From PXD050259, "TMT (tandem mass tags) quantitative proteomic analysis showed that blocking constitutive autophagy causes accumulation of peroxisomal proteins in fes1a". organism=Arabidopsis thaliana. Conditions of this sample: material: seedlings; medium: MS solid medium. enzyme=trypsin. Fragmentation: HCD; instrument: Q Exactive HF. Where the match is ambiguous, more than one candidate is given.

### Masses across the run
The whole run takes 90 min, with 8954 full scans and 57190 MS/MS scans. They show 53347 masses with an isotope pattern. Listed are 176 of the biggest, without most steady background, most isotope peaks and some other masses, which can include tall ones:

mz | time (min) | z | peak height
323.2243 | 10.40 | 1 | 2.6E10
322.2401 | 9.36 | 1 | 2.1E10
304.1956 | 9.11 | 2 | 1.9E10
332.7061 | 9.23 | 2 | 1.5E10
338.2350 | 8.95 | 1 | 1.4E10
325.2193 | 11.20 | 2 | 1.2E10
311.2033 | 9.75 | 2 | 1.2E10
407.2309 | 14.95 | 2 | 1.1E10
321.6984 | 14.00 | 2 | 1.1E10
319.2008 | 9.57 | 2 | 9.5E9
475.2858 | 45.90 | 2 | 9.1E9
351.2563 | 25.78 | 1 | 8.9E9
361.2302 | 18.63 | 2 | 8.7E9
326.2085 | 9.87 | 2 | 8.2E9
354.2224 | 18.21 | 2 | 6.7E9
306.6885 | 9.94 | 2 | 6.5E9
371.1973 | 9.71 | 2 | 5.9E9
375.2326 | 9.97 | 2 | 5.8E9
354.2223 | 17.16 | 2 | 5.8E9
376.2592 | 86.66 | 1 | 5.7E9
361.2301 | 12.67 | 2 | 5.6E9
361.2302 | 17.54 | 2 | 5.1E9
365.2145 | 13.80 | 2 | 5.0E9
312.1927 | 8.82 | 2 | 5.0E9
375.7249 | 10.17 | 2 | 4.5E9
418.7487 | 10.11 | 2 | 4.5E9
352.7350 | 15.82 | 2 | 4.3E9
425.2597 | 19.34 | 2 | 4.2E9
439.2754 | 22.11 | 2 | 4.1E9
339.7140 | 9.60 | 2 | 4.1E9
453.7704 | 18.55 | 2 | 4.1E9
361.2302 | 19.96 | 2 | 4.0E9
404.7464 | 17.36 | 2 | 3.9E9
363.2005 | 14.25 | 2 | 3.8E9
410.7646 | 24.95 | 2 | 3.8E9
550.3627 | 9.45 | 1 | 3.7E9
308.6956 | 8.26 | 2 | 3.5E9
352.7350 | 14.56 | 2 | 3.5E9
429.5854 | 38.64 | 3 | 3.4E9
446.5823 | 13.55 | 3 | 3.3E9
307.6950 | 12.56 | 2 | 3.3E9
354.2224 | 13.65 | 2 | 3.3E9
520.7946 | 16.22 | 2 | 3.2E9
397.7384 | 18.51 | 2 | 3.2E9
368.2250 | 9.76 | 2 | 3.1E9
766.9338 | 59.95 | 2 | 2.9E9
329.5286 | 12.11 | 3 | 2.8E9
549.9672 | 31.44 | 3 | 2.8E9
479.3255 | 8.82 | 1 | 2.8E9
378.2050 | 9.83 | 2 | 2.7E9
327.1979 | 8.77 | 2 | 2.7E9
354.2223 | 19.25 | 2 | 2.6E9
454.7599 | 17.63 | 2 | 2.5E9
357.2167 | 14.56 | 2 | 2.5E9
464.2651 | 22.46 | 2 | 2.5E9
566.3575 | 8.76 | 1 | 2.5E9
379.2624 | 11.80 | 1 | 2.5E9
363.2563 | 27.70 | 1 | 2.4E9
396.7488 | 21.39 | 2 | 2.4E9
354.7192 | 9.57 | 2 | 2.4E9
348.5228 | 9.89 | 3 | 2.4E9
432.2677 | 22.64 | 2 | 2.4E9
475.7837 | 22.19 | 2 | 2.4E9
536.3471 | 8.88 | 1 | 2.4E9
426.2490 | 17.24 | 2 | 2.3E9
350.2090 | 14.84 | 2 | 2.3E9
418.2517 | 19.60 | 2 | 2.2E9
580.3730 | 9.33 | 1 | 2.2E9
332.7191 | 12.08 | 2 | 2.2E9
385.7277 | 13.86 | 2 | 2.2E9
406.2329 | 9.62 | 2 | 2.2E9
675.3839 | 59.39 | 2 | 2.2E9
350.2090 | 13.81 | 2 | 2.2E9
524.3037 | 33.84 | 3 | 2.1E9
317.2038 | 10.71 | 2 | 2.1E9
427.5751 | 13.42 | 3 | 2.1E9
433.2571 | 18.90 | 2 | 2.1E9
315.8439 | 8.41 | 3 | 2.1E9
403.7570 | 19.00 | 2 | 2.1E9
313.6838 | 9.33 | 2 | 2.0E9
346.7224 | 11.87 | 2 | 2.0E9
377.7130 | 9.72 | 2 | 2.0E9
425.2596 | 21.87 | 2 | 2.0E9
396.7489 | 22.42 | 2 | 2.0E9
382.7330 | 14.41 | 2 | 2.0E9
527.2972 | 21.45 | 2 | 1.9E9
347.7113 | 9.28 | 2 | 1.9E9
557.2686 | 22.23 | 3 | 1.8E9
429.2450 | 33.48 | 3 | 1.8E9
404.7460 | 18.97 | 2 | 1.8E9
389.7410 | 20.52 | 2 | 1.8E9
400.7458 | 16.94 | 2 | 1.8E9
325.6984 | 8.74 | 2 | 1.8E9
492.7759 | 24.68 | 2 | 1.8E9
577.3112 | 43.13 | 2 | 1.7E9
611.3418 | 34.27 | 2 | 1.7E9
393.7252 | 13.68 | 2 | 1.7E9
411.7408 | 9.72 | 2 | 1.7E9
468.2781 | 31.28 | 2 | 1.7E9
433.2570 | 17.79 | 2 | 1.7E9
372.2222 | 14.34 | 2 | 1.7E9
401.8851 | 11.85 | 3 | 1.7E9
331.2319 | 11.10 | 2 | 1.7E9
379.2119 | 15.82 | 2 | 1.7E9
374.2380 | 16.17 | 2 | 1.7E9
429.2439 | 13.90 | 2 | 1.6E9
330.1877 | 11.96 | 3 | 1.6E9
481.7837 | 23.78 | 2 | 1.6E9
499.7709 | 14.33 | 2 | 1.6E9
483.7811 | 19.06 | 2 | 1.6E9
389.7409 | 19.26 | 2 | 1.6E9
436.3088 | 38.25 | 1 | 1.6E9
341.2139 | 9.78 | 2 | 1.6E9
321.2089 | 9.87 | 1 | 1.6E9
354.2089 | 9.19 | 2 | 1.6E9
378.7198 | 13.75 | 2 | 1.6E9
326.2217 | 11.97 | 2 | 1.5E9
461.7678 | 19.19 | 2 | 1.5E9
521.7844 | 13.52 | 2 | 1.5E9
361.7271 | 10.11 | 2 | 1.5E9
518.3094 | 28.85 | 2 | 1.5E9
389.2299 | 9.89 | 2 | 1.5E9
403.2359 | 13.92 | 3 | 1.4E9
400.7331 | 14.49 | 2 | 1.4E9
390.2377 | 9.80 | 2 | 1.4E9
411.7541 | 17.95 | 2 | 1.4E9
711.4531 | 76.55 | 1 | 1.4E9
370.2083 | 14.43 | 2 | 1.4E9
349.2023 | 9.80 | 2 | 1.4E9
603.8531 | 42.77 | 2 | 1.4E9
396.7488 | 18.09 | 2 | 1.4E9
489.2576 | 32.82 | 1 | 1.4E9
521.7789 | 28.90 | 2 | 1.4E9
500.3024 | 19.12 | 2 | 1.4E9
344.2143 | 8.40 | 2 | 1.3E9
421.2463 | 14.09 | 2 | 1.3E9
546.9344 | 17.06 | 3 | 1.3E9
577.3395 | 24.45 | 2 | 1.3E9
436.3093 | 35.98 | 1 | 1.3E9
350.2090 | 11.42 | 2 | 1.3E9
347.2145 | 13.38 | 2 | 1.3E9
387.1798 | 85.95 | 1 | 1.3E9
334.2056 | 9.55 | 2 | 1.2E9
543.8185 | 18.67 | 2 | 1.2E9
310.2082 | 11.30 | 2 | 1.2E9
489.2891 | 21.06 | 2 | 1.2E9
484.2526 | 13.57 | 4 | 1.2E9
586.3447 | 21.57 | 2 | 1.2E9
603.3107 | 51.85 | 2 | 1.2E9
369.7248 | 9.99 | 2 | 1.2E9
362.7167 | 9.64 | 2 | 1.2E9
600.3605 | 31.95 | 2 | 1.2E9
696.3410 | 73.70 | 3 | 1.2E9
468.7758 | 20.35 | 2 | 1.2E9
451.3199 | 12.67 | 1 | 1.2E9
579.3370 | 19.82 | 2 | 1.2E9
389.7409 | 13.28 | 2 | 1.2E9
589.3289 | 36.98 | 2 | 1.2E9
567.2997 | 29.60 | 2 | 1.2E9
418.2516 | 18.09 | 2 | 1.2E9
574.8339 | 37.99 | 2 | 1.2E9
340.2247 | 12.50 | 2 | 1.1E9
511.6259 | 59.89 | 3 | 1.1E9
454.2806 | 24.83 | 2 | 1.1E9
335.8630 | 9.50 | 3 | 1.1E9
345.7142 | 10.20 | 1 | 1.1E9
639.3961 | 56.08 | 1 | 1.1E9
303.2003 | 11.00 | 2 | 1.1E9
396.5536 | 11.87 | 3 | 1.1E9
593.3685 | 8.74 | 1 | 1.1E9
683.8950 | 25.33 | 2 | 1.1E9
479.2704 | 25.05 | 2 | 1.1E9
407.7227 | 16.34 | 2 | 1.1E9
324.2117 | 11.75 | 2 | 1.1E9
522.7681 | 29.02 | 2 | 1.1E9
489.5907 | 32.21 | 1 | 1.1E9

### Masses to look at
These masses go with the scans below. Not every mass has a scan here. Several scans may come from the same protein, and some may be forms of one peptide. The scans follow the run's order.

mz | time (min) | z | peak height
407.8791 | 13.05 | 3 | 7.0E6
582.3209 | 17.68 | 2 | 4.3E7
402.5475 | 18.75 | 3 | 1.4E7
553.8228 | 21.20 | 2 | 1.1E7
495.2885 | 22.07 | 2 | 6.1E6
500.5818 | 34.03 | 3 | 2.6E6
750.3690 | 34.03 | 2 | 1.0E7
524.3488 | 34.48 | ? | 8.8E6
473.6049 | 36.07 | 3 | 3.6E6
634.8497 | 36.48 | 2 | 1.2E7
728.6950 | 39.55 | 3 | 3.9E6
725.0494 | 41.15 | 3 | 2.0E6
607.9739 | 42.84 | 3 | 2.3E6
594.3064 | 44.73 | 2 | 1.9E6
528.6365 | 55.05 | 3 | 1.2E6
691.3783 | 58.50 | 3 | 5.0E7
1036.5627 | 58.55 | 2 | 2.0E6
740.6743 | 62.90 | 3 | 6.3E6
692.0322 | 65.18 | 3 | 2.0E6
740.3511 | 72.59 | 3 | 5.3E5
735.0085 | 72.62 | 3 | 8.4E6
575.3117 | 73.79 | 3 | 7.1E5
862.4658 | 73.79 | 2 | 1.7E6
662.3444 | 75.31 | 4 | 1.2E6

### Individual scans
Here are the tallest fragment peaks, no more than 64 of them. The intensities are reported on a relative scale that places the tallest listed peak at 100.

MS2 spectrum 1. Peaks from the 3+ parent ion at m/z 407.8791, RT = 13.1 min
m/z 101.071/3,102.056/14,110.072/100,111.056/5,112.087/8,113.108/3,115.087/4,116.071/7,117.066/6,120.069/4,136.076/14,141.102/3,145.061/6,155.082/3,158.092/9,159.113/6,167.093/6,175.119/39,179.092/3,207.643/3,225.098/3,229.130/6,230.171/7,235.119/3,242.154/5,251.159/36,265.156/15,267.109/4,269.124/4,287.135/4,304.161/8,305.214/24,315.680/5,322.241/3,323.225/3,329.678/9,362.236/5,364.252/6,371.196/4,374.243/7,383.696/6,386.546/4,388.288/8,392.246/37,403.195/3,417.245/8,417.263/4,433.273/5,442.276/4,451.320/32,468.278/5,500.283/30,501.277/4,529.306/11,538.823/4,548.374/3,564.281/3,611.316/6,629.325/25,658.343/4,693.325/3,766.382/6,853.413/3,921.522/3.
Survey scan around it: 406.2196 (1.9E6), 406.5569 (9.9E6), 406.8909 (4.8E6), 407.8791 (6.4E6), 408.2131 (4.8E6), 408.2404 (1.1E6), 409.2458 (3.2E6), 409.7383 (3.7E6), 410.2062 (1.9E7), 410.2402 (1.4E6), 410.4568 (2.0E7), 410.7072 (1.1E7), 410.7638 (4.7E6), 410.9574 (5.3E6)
Interpretation: (tmtpro)-SHEM(ox)IER (confidence 99%)
Ion assignments: immonium E 102.056, immonium H 110.072, immonium R-NH3 112.087, y1-NH3 158.092, y1 175.119, b2²⁺ 265.156, int HE 267.109, y2-NH3 287.135, y2 304.161, tag ion 305.214, b3²⁺ 329.678, a1 364.252, p-CH4SO³⁺ 386.546, b1 392.246, b4²⁺ 403.195, y3 417.245, y4-CH4SO 500.283, b2 529.306, y4 564.281, p²⁺ 611.316, y5-CH4SO 629.325, b3 658.343, y5 693.325, y6-CH4SO 766.382

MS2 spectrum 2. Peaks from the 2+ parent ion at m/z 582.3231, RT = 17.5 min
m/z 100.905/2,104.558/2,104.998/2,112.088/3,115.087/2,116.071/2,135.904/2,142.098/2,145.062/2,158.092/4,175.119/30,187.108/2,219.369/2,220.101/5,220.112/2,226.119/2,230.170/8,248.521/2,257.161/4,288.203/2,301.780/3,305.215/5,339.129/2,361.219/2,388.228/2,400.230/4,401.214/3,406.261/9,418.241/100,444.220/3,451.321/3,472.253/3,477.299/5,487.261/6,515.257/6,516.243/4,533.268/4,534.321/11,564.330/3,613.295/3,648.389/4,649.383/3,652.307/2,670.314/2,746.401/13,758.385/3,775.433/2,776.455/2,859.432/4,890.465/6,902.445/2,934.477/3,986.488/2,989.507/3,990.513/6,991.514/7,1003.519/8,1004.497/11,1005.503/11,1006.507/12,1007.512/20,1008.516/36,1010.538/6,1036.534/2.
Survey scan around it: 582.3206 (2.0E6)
Interpretation: (tmtpro)-TAGPN(deam)GSVR (confidence 99%)
Ion assignments: immonium R-NH3 112.088, int GS 145.062, y1-NH3 158.092, y1 175.119, int SV 187.108, int AGP 226.119, y2-NH3 257.161, tag ion 305.215, y3 361.219, y4-H2O 400.230, y4-NH3 401.214, b1 406.261, y4 418.241, b2 477.299, y5-H2O 515.257, y5-NH3 516.243, y5 533.268, b3 534.321, y6-NH3 613.295, y7-NH3 670.314, b5 746.401, y8 758.385

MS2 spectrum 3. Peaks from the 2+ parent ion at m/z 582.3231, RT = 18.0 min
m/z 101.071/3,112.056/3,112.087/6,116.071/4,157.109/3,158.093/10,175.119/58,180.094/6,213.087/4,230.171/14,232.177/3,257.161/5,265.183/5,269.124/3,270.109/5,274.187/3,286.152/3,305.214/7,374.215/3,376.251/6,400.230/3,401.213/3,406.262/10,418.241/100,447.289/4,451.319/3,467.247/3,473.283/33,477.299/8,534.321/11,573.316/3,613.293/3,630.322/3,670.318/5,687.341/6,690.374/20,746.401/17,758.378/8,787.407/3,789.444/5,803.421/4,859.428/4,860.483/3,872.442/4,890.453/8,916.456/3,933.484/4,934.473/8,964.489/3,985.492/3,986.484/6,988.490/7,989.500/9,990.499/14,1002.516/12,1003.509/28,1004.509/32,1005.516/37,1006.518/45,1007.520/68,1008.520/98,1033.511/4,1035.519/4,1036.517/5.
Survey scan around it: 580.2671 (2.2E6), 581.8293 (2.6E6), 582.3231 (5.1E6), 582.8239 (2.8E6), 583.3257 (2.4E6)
The same precursor as scan 2. The peaks in common include that scan's b1, b2, b3, b5, y1, y4 and y8.
Interpretation: (tmtpro)-TAGPN(deam)GSVR (confidence 99%)
Ion assignments: immonium R-NH3 112.087, y1-H2O 157.109, y1-NH3 158.093, y1 175.119, y2-NH3 257.161, int GPN(deam) 270.109, y2 274.187, tag ion 305.214, y4-H2O 400.230, y4-NH3 401.213, b1 406.262, y4 418.241, b2 477.299, b3 534.321, p-H2O²⁺ 573.316, y6-NH3 613.293, y6 630.322, y7-NH3 670.318, y7 687.341, b5 746.401, y8 758.378, b6 803.421, b7-H2O 872.442, b7 890.453

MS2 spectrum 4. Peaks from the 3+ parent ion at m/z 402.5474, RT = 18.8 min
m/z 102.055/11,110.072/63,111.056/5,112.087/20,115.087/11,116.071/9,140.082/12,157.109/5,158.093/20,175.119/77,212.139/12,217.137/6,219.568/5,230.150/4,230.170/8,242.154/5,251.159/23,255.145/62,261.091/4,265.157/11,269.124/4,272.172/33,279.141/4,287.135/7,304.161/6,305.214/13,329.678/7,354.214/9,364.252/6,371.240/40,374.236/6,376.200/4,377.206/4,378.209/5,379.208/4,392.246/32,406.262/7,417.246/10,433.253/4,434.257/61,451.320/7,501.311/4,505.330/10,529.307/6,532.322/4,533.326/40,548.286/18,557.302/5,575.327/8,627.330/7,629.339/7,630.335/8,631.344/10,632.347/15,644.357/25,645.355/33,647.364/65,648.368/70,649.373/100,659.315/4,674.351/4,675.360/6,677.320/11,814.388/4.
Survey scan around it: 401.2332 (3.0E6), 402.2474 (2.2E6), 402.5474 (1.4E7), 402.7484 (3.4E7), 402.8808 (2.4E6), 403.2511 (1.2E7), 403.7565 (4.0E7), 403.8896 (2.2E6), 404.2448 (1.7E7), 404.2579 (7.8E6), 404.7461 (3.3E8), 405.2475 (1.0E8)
Compared with scan 1, this peptide measures about 16.00 Da lighter. The peaks in common include scan 1's b1, b2, b2²⁺, b3²⁺, y1, y2 and y3. Moved by the same mass: scan 1's y4 to 548.286.
Interpretation: (tmtpro)-SHEMIER (confidence 99%)
Ion assignments: immonium E 102.055, immonium H 110.072, immonium R-NH3 112.087, y1-H2O 157.109, y1-NH3 158.093, y1 175.119, b2²⁺ 265.157, y2-NH3 287.135, y2 304.161, tag ion 305.214, b3²⁺ 329.678, a1 364.252, b1 392.246, y3 417.246, a2 501.311, b2 529.307, y4 548.286, y5-H2O 659.315, y6 814.388

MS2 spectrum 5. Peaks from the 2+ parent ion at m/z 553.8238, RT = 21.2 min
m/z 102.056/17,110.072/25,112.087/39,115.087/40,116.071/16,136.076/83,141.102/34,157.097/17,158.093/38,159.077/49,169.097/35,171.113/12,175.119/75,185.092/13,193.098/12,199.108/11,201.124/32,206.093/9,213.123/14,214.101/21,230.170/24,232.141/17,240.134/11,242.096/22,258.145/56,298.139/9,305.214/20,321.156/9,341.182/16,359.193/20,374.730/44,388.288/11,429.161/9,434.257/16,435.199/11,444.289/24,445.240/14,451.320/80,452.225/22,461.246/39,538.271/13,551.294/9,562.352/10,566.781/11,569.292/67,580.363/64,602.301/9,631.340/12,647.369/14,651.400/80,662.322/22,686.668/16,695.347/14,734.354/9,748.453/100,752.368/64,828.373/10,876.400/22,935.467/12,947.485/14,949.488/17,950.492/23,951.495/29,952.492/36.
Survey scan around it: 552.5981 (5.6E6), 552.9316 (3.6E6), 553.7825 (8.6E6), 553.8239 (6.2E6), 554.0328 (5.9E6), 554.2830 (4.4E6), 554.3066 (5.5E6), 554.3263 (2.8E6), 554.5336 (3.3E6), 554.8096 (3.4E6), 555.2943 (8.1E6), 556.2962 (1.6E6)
Interpretation: TGVTPAEK(tmtpro) (confidence 99%)
Ion assignments: immonium E 102.056, b2 159.077, b3-H2O 240.134, b3 258.145, int PAE 298.139, tag ion 305.214, b4-H2O 341.182, b4 359.193, y4²⁺ 374.730, y1 451.320, y2-H2O 562.352, y2 580.363, y3 651.400, y4 748.453

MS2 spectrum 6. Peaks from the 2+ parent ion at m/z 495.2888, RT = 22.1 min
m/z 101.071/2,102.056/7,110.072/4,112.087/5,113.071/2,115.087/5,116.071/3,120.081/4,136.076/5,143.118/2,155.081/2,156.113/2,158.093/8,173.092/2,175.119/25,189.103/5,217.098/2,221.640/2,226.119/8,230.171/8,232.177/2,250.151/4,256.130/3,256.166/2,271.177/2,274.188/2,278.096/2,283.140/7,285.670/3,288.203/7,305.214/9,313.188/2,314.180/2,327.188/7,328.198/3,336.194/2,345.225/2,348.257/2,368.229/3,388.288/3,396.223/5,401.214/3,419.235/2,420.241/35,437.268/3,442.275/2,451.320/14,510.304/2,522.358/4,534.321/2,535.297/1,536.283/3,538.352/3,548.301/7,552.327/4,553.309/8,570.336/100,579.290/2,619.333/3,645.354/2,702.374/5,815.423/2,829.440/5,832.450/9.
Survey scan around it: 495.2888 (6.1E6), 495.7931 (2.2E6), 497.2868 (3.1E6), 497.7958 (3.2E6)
Interpretation: (tmtpro)-GEGPGLR (confidence 60%)
Ion assignments: immonium E 102.056, immonium R-NH3 112.087, y1-NH3 158.093, y1 175.119, y4²⁺ 221.640, y5²⁺ 250.151, y2-NH3 271.177, y2 288.203, tag ion 305.214, y3-NH3 328.198, y3 345.225, y4 442.275, b3 548.301, b4 645.354, b5 702.374

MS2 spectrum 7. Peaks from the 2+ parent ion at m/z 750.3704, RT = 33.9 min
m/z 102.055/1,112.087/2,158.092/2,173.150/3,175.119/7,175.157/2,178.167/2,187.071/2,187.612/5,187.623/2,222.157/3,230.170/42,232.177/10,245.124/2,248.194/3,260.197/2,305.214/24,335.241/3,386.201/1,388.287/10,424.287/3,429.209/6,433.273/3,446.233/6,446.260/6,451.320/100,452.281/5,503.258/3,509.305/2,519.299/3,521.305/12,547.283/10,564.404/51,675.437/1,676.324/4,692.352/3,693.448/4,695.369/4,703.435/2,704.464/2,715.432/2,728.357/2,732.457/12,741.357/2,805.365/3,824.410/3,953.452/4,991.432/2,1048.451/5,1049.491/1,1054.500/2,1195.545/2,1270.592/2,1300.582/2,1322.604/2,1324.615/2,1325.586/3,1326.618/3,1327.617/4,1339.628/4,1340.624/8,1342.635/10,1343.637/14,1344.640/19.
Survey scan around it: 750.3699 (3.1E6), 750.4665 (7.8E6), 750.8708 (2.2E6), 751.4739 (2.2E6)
Interpretation: (tmtpro)-FGGEEETPSSR (confidence 90%)
Ion assignments: immonium E 102.055, immonium R-NH3 112.087, y1-NH3 158.092, y1 175.119, y2-NH3 245.124, tag ion 305.214, a1 424.287, y4-NH3 429.209, y4 446.233, b1 452.281, b2 509.305, y5 547.283, y6 676.324, b4 695.369, p-H2O²⁺ 741.357, y7 805.365, b5 824.410, b6 953.452, y9 991.432, y10 1048.451, b7 1054.500

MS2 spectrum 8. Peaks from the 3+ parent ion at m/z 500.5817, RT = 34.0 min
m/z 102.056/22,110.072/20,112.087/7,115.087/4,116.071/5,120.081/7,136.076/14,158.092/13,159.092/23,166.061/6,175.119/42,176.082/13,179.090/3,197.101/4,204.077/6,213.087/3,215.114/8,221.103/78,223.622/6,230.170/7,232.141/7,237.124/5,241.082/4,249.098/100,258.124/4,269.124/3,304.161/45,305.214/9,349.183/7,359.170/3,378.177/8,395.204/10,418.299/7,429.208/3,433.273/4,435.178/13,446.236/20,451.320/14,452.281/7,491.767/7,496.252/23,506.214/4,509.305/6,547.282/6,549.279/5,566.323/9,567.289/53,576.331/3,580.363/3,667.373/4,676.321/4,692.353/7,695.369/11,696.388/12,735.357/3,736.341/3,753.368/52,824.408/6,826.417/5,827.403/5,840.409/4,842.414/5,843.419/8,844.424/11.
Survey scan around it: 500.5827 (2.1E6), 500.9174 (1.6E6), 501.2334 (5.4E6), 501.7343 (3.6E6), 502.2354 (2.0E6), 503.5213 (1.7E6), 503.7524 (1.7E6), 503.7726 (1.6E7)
The same neutral mass as scan 7, in a different charge state and at about the same time. Shared peaks include that scan's b1, b2, b4, b5, y1, y4, y5 and y6.
Interpretation: (tmtpro)-FGGEEETPSSR (confidence 99%)
Ion assignments: immonium E 102.056, immonium R-NH3 112.087, immonium F 120.081, y1-NH3 158.092, y1 175.119, y4²⁺ 223.622, tag ion 305.214, y3 349.183, y4-NH3 429.208, y4 446.236, b1 452.281, b2 509.305, y5 547.282, b3 566.323, a4 667.373, y6 676.321, b4 695.369, b5 824.408

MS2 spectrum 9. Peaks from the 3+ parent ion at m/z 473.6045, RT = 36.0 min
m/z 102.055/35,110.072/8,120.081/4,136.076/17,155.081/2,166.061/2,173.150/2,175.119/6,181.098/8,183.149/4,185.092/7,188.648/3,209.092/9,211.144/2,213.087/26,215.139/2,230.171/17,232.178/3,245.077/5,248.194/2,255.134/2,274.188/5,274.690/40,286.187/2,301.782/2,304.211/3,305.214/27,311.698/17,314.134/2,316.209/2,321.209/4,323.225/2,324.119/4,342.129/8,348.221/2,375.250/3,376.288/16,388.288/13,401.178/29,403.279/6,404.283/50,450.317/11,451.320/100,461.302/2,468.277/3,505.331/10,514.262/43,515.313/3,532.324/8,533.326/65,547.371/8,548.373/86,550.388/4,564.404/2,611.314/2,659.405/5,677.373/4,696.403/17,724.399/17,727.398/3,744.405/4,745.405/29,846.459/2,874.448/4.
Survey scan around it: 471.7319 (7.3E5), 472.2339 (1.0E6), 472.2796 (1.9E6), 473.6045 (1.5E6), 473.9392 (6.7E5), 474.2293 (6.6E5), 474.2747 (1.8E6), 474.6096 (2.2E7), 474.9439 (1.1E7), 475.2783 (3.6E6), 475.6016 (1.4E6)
Interpretation: REDIPIM(ox)PK(tmtpro) (confidence 99%)
Ion assignments: immonium E 102.055, y2²⁺ 274.690, tag ion 305.214, b3 401.178, y1 451.320, b4 514.262, y2 548.373, b5 611.314, a6 696.403, b6 724.399

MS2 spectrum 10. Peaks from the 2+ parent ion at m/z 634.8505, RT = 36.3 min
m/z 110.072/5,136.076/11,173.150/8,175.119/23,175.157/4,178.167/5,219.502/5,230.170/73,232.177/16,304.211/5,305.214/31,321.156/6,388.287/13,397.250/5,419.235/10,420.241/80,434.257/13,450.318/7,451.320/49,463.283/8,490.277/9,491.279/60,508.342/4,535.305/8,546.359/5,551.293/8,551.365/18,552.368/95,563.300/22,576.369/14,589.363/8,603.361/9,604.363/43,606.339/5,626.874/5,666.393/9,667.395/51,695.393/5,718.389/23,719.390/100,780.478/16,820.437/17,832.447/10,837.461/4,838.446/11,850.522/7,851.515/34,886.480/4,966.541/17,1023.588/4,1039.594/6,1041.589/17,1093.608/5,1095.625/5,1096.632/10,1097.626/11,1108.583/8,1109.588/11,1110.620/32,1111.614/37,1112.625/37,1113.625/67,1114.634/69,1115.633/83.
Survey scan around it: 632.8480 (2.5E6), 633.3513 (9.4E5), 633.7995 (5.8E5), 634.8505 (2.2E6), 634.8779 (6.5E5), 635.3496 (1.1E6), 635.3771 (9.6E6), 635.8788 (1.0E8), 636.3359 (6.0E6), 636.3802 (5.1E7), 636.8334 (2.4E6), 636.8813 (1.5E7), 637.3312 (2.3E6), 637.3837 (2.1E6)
Interpretation: (tmtpro)-NAVENVYR (confidence 90%)
Ion assignments: immonium Y 136.076, y1 175.119, tag ion 305.214, y2-NH3 321.156, y4 551.293, b3 589.363, b5 832.447

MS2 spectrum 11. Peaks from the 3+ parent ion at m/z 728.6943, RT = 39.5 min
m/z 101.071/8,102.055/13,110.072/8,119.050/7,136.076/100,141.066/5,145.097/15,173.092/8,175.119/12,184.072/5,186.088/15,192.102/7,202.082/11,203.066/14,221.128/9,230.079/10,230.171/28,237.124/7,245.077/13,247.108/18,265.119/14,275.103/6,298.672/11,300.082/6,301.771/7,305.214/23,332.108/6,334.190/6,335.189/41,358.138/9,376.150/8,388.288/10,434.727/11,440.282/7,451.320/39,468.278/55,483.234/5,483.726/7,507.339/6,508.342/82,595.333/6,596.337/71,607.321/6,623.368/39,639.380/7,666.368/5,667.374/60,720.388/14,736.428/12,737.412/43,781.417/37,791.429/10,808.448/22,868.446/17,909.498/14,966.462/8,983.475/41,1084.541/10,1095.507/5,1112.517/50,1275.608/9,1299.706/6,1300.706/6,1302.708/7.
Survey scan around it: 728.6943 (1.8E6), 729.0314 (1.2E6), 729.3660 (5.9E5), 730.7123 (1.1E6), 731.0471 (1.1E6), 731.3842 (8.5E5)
Interpretation: (tmtpro)-YQANSDEYTANDGK(tmtpro) (confidence 99%)
Ion assignments: immonium Q 101.071, immonium E 102.055, immonium Y 136.076, int TA-CO 145.097, int TA 173.092, int NS-H2O 184.072, int AN 186.088, int NS 202.082, int SD 203.066, int ND 230.079, int YT-CO 237.124, int DE 245.077, int YT-H2O 247.108, int YT 265.119, tag ion 305.214, int SDE 332.108, int ANDG 358.138, a1 440.282, y1 451.320, b1 468.278, y2 508.342, b2 596.337, y3 623.368, a3 639.380, b3 667.374, y4-NH3 720.388, y4 737.412, b4 781.417, y5-NH3 791.429, y5 808.448, b5 868.446, y6 909.498, b6 983.475, b7 1112.517

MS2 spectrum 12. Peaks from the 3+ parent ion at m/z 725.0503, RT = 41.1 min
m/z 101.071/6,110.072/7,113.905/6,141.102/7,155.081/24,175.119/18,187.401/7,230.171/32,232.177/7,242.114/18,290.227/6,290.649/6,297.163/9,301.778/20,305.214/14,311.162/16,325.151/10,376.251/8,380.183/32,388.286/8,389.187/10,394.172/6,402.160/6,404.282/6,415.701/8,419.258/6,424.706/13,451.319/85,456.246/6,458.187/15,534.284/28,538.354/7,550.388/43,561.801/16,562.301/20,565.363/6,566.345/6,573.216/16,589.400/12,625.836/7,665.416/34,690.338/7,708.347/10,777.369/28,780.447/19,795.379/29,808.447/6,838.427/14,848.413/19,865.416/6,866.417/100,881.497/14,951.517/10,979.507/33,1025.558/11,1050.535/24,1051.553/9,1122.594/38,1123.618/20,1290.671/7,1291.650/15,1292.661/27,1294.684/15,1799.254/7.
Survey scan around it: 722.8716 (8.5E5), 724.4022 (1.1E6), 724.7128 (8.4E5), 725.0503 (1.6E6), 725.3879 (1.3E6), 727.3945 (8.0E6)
Interpretation: (tmtpro)-NDSSSAIAPGSTDDVK(tmtpro) picked at isotope +1 (confidence 99%)
Ion assignments: int PG 155.081, int PGS 242.114, tag ion 305.214, b1 419.258, y1 451.319, int PGSTD 458.187, b2 534.284, y2 550.388, y8²⁺ 561.801, y8²⁺ iso1 562.301, int PGSTDD 573.216, y3 665.416, b4-H2O 690.338, b4 708.347, b5-H2O 777.369, y4 780.447, b5 795.379, a6 838.427, b6-H2O 848.413, b6 866.417, y5 881.497, b7 979.507, b8 1050.535, y8 1122.594, b11 1291.650, b11 iso1 1292.661

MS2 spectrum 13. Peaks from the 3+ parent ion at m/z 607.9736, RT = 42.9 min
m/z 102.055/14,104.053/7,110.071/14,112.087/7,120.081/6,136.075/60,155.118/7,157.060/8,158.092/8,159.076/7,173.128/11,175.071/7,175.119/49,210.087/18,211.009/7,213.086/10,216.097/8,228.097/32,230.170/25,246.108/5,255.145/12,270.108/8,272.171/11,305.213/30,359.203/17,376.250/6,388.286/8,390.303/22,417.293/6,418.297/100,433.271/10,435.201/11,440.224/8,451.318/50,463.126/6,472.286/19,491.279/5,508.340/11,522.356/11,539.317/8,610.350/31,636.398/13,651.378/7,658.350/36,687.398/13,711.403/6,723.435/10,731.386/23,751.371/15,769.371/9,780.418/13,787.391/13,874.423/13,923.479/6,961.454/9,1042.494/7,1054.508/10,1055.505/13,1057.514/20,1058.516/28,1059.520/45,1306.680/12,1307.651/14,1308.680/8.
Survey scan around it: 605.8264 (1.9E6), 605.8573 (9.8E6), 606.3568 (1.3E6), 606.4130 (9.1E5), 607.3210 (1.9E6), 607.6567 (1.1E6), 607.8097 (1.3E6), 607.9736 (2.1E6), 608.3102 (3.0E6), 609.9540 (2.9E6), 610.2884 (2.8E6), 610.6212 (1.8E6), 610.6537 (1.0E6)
Interpretation: (tmtpro)-IPN(deam)GSSSSEGEISPR (confidence 95%)
Ion assignments: immonium E 102.055, immonium R-NH3 112.087, y1-NH3 158.092, y1 175.119, y2-NH3 255.145, int PN(deam)G 270.108, y2 272.171, tag ion 305.213, y3 359.203, a1 390.303, b1 418.297, y4 472.286, y6 658.350, b4 687.398, y7 787.391, y8 874.423, y9 961.454

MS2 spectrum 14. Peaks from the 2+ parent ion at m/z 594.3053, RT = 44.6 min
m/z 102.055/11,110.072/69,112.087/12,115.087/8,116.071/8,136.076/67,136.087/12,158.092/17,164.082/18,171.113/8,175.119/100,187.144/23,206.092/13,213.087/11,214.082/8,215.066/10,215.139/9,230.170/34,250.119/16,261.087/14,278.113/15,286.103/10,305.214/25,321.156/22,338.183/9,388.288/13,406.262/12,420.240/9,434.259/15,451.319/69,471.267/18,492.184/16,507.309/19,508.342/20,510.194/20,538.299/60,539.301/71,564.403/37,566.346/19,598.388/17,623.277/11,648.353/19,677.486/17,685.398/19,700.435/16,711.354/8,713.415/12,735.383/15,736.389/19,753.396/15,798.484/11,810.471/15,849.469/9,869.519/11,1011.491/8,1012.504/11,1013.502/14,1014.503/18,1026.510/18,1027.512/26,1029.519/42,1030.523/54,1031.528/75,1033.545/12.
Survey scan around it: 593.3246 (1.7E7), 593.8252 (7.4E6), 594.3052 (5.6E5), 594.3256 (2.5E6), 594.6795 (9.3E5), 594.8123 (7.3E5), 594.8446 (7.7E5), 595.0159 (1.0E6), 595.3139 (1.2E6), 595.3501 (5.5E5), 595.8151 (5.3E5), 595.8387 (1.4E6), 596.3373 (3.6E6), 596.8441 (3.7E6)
Interpretation: no reliable match

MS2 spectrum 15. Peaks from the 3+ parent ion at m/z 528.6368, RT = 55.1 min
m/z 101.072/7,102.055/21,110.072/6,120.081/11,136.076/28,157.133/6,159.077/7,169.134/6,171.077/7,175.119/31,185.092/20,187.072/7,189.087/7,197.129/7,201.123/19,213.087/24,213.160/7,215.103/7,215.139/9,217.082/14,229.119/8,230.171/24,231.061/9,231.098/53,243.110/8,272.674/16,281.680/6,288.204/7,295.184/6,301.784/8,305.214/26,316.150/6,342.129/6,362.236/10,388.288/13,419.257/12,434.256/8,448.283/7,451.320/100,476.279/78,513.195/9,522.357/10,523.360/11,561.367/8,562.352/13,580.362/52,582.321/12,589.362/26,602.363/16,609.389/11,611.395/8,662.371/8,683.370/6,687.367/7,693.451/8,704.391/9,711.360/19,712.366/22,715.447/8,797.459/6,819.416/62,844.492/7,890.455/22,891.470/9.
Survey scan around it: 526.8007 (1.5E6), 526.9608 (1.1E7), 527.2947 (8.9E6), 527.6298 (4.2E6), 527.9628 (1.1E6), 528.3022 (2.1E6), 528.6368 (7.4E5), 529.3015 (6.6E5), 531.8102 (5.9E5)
Interpretation: (tmtpro)-GNIDDALEK(tmtpro) picked at isotope +1 (confidence 99%)
Ion assignments: immonium E 102.055, y2-H2O²⁺ 281.680, tag ion 305.214, b1 362.236, a2 448.283, y1 451.320, b2 476.279, a3 561.367, y2-H2O 562.352, y2 580.362, b3 589.362, b4-NH3 687.367, y3 693.451, b4 704.391, b5 819.416, b6 890.455

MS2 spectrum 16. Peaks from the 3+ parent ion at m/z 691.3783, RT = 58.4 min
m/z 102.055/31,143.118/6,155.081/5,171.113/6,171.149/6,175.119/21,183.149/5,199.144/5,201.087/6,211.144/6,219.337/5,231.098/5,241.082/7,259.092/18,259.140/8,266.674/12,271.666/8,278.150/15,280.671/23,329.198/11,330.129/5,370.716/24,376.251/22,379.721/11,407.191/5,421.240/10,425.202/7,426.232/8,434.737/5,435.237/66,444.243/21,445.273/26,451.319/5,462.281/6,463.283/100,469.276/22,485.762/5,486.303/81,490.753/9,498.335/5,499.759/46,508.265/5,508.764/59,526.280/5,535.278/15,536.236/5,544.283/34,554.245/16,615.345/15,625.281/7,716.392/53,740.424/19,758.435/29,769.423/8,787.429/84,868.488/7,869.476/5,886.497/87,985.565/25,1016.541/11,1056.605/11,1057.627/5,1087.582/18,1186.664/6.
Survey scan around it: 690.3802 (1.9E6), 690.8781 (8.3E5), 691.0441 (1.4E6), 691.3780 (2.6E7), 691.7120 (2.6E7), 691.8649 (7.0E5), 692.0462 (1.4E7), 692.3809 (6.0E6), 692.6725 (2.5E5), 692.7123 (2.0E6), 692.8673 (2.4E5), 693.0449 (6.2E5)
Interpretation: (tmtpro)-ASPPTEEAVVATEPLTR (confidence 99%)
Ion assignments: immonium E 102.055, int AV-CO 143.118, int AV 171.113, int VV-CO 171.149, y1 175.119, int PL-CO 183.149, int VV 199.144, int EA 201.087, int PL 211.144, int TE 231.098, int EE-H2O 241.082, int EE 259.092, y2-NH3 259.140, int EEA 330.129, b1 376.251, int PPTE 425.202, y8-NH3²⁺ 435.237, b2-H2O 445.273, b2 463.283, y4-NH3 469.276, y4 486.303, int PPTEE 554.245, y5 615.345, int PPTEEA 625.281, y6 716.392, b5-H2O 740.424, b5 758.435, y7-H2O 769.423, y7 787.429, y8-H2O 868.488, y8 886.497, y9 985.565, y10 1056.605

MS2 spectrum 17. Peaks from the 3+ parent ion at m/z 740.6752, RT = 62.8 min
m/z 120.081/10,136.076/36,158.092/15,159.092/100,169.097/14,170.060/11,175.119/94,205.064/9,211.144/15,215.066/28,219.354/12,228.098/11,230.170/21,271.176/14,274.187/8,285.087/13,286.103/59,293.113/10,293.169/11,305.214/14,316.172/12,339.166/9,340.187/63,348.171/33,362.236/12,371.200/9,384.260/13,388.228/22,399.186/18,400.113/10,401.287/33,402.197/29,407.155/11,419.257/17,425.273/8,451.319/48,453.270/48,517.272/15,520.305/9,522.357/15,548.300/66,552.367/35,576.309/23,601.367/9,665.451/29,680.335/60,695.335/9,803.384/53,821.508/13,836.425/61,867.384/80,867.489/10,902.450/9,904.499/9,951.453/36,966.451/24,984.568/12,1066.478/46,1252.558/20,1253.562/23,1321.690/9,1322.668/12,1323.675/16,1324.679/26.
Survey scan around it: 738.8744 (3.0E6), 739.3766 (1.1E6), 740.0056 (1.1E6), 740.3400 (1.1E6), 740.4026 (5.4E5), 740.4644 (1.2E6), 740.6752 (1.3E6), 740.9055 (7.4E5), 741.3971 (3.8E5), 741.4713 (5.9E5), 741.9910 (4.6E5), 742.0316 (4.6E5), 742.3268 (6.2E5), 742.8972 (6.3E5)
Interpretation: (tmtpro)-GGEM(ox)GDVWDDGVYENVR picked at isotope +2 (confidence 99%)
Ion assignments: immonium Y 136.076, y1-NH3 158.092, immonium W 159.092, y1 175.119, int M(ox)G 205.064, y2 274.187, int YE 293.113, tag ion 305.214, b1 362.236, y3-NH3 371.200, y3 388.228, int YEN 407.155, b2 419.257, y4 517.272, a3 520.305, b3 548.300, y5 680.335, b4 695.335, b6-CH4SO 803.384, y7 836.425, b6 867.384, b7-CH4SO 902.450, y8 951.453, b7 966.451, y9 1066.478, y10 1252.558, y10 iso1 1253.562

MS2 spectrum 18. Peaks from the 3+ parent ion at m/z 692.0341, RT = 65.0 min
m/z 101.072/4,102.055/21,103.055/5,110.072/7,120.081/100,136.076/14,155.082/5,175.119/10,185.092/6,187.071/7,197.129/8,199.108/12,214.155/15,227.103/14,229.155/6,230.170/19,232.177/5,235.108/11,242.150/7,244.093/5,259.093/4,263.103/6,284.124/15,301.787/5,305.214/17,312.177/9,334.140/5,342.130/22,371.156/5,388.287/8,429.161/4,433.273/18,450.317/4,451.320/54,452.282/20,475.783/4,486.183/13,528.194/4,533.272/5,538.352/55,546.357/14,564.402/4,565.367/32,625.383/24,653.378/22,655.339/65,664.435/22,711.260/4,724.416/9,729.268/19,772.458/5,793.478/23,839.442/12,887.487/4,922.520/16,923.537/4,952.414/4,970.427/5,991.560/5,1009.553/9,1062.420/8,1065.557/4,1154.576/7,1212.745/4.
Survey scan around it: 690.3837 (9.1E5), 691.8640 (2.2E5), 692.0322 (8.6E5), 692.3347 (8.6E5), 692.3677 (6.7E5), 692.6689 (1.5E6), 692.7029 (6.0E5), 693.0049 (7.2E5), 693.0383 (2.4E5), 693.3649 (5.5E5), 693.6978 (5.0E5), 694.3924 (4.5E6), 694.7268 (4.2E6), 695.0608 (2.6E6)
Interpretation: (tmtpro)-FIVEESPEDADSK(tmtpro) (confidence 99%)
Ion assignments: immonium E 102.055, immonium F 120.081, int SP 185.092, int DA 187.071, int PE-CO 199.108, int PE 227.103, int EE 259.093, tag ion 305.214, int PED 342.130, int SPED 429.161, y1 451.320, b1 452.282, int PEDAD 528.194, y7²⁺ 533.272, y2 538.352, b2 565.367, y3 653.378, b3 664.435, y4 724.416, b4 793.478, y5 839.442, b5 922.520, b6 1009.553

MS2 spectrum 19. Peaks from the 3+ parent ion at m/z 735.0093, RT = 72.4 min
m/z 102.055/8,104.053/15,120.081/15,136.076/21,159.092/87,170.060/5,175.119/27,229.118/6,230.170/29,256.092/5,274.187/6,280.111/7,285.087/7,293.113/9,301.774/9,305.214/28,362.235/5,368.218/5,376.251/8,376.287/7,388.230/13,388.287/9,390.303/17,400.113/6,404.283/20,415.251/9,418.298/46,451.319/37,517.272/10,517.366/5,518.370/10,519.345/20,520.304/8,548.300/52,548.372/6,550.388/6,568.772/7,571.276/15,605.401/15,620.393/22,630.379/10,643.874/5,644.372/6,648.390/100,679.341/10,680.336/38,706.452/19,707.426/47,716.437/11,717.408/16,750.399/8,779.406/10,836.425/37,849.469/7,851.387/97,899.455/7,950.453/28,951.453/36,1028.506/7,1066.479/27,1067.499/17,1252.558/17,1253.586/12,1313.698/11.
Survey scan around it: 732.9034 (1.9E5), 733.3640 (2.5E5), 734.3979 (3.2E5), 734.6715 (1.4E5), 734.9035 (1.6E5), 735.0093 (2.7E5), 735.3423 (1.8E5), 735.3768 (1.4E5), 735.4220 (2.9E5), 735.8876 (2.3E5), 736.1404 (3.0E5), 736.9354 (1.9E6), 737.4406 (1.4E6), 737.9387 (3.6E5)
Interpretation: (tmtpro)-GGEMGDVWDDGVYENVR picked at isotope +1 (confidence 99%)
Ion assignments: immonium E 102.055, immonium M 104.053, immonium Y 136.076, immonium W 159.092, y1 175.119, y2 274.187, int YE 293.113, tag ion 305.214, b1 362.235, y3 388.230, y4 517.272, a3 520.304, b3 548.300, b4 679.341, y5 680.336, y6 779.406, y7 836.425, b6 851.387, b7 950.453, y8 951.453, y9 1066.479, y10 1252.558

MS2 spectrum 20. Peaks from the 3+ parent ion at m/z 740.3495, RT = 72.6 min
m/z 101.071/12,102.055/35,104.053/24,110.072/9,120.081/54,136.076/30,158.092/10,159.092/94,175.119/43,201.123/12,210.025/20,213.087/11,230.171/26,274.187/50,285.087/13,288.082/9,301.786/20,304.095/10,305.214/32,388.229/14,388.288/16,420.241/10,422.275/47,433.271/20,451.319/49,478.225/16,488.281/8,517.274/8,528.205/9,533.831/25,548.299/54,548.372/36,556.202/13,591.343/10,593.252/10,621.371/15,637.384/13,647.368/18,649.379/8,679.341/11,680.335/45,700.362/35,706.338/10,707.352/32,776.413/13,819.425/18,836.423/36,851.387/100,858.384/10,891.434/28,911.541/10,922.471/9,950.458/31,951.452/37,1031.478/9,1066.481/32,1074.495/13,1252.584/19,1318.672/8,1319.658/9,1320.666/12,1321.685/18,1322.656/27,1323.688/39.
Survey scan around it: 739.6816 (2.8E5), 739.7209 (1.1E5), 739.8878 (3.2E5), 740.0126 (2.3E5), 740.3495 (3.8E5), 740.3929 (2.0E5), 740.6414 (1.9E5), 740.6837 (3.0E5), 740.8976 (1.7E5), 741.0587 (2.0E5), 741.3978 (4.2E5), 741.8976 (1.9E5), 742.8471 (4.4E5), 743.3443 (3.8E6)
Interpretation: (tmtpro)-GGEMGDVW(ox)DDGVYENVR picked at isotope +1 (confidence 90%)
Ion assignments: immonium E 102.055, immonium M 104.053, immonium Y 136.076, y1-NH3 158.092, immonium W 159.092, y1 175.119, y2 274.187, int DDG 288.082, int MGD 304.095, tag ion 305.214, y3 388.229, y4 517.274, b3 548.299, b4 679.341, y5 680.335, y7 836.423, b6 851.387, b7 950.458, y8 951.452, y9 1066.481

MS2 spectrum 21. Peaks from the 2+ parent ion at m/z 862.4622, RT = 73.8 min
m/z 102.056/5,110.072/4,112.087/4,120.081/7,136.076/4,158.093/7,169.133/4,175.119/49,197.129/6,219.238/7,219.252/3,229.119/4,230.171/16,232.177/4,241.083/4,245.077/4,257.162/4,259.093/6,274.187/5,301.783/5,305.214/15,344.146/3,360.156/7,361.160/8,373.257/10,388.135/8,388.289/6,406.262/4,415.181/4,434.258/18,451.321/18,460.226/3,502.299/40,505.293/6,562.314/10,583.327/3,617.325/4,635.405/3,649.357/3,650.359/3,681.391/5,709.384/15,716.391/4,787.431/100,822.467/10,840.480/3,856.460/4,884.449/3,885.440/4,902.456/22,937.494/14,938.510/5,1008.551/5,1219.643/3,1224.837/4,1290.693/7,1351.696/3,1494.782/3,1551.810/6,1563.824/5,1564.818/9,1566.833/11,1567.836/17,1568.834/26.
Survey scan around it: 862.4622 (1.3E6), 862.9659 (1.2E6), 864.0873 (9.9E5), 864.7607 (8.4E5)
Interpretation: (tmtpro)-EAGFLN(deam)AVDEVVR (confidence 99%)
Ion assignments: immonium E 102.056, immonium R-NH3 112.087, immonium F 120.081, y1-NH3 158.093, y1 175.119, int LN(deam) 229.119, int DE 245.077, y2-NH3 257.162, y2 274.187, tag ion 305.214, int VDE 344.146, y3 373.257, a1 406.262, int AVDE 415.181, b1 434.258, y4 502.299, b2 505.293, b3 562.314, y5 617.325, a4 681.391, b4 709.384, y6 716.391, y7 787.431, b5 822.467, y8-H2O 884.449, y8-NH3 885.440, y8 902.456, b6 937.494, y11 1219.643

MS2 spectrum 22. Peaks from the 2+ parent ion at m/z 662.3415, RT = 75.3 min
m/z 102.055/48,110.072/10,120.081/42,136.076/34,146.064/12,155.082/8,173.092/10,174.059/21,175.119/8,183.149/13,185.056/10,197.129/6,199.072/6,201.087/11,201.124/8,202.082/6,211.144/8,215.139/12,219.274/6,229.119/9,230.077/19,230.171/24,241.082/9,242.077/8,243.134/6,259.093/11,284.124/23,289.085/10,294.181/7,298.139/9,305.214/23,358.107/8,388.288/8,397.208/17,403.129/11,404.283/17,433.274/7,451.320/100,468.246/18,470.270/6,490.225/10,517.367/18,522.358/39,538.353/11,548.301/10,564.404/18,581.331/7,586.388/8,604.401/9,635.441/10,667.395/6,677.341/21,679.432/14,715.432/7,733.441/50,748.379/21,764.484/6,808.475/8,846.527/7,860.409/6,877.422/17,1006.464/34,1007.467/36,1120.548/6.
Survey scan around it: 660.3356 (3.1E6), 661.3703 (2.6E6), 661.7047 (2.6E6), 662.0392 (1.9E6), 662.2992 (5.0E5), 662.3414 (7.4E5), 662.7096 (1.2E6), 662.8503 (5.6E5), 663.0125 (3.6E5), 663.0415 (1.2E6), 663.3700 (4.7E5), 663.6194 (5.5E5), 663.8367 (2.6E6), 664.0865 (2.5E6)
Interpretation: (ac)-MDNLEDLK(tmtpro) (confidence 95%)
Ion assignments: immonium E 102.055, a1 146.064, b1 174.059, b2 289.085, tag ion 305.214, b3 403.129, y1 451.320, y2 564.404, y3 679.432, y4 808.475

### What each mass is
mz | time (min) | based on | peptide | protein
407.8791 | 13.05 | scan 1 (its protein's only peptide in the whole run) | (tmtpro)-SHEM(ox)IER | ZHD5 (rests on one peptide)
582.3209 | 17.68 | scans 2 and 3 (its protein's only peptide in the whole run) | (tmtpro)-TAGPN(deam)GSVR | PER57 (rests on one peptide)
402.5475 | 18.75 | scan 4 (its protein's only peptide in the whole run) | (tmtpro)-SHEMIER | ZHD5 (rests on one peptide)
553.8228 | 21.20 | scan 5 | TGVTPAEK(tmtpro) | GSH1
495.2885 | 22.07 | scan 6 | (tmtpro)-GEGPGLR (uncertain) | NSP1 (or a close relative), if the peptide is right
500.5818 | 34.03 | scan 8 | (tmtpro)-FGGEEETPSSR | NSP1 (or a close relative)
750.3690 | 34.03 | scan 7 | (tmtpro)-FGGEEETPSSR | NSP1 (or a close relative)
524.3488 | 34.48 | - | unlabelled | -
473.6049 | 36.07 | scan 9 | REDIPIM(ox)PK(tmtpro) | GSH1
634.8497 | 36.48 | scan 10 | (tmtpro)-NAVENVYR | SIT4 phosphatase-associated family protein (F4J5I0)
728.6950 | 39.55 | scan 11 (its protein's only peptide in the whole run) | (tmtpro)-YQANSDEYTANDGK(tmtpro) | IP5P3 (rests on one peptide)
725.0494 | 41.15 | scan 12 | (tmtpro)-NDSSSAIAPGSTDDVK(tmtpro) picked at isotope +1 | SIT4 phosphatase-associated family protein (F4J5I0)
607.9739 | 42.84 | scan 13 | (tmtpro)-IPN(deam)GSSSSEGEISPR | SIT4 phosphatase-associated family protein (F4J5I0)
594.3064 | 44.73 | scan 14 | unlabelled | -
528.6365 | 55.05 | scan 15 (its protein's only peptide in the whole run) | (tmtpro)-GNIDDALEK(tmtpro) picked at isotope +1 | Prokaryotic-type class I peptide chain release factors domain-containing protein (A0A178W3I9) (rests on one peptide)
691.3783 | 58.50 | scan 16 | (tmtpro)-ASPPTEEAVVATEPLTR | GSH1
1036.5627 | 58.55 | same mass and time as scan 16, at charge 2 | (tmtpro)-ASPPTEEAVVATEPLTR | GSH1
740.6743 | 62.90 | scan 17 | (tmtpro)-GGEM(ox)GDVWDDGVYENVR picked at isotope +2 | NSP1
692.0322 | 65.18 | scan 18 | (tmtpro)-FIVEESPEDADSK(tmtpro) | SIT4 phosphatase-associated family protein (F4J5I0)
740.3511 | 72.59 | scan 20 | (tmtpro)-GGEMGDVW(ox)DDGVYENVR picked at isotope +1 | NSP1
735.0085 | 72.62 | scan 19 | (tmtpro)-GGEMGDVWDDGVYENVR picked at isotope +1 | NSP1
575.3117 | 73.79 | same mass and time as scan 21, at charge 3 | (tmtpro)-EAGFLN(deam)AVDEVVR | GSH1
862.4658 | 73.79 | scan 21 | (tmtpro)-EAGFLN(deam)AVDEVVR | GSH1
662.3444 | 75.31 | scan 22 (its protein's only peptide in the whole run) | (ac)-MDNLEDLK(tmtpro) | MSF3.15 (rests on one peptide)

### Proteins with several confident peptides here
- Scans 5, 9, 16 and 21: 4 peptides of Glutamate--cysteine ligase, chloroplastic (GSH1, P46309). These scans cover residues 75-91, 218-226 and 480-500 of its 522 residues.
- Scans 7, 8, 17, 19 and 20: 2 peptides of Thiohydroximate-O-sulfate sulfur/sulfate-lyase (nitrile-forming) NSP1 (NSP1, Q9SDM9). These scans cover residues 9-25 and 420-430 of its 470 residues. 1 of the peptides could also come from a close relative. Scan 6 may belong here too.
- Scans 10, 12, 13 and 18: 4 peptides of SIT4 phosphatase-associated family protein (At3g45190, F4J5I0). These scans cover residues 61-73, 485-492, 676-691 and 697-711 of its 789 residues.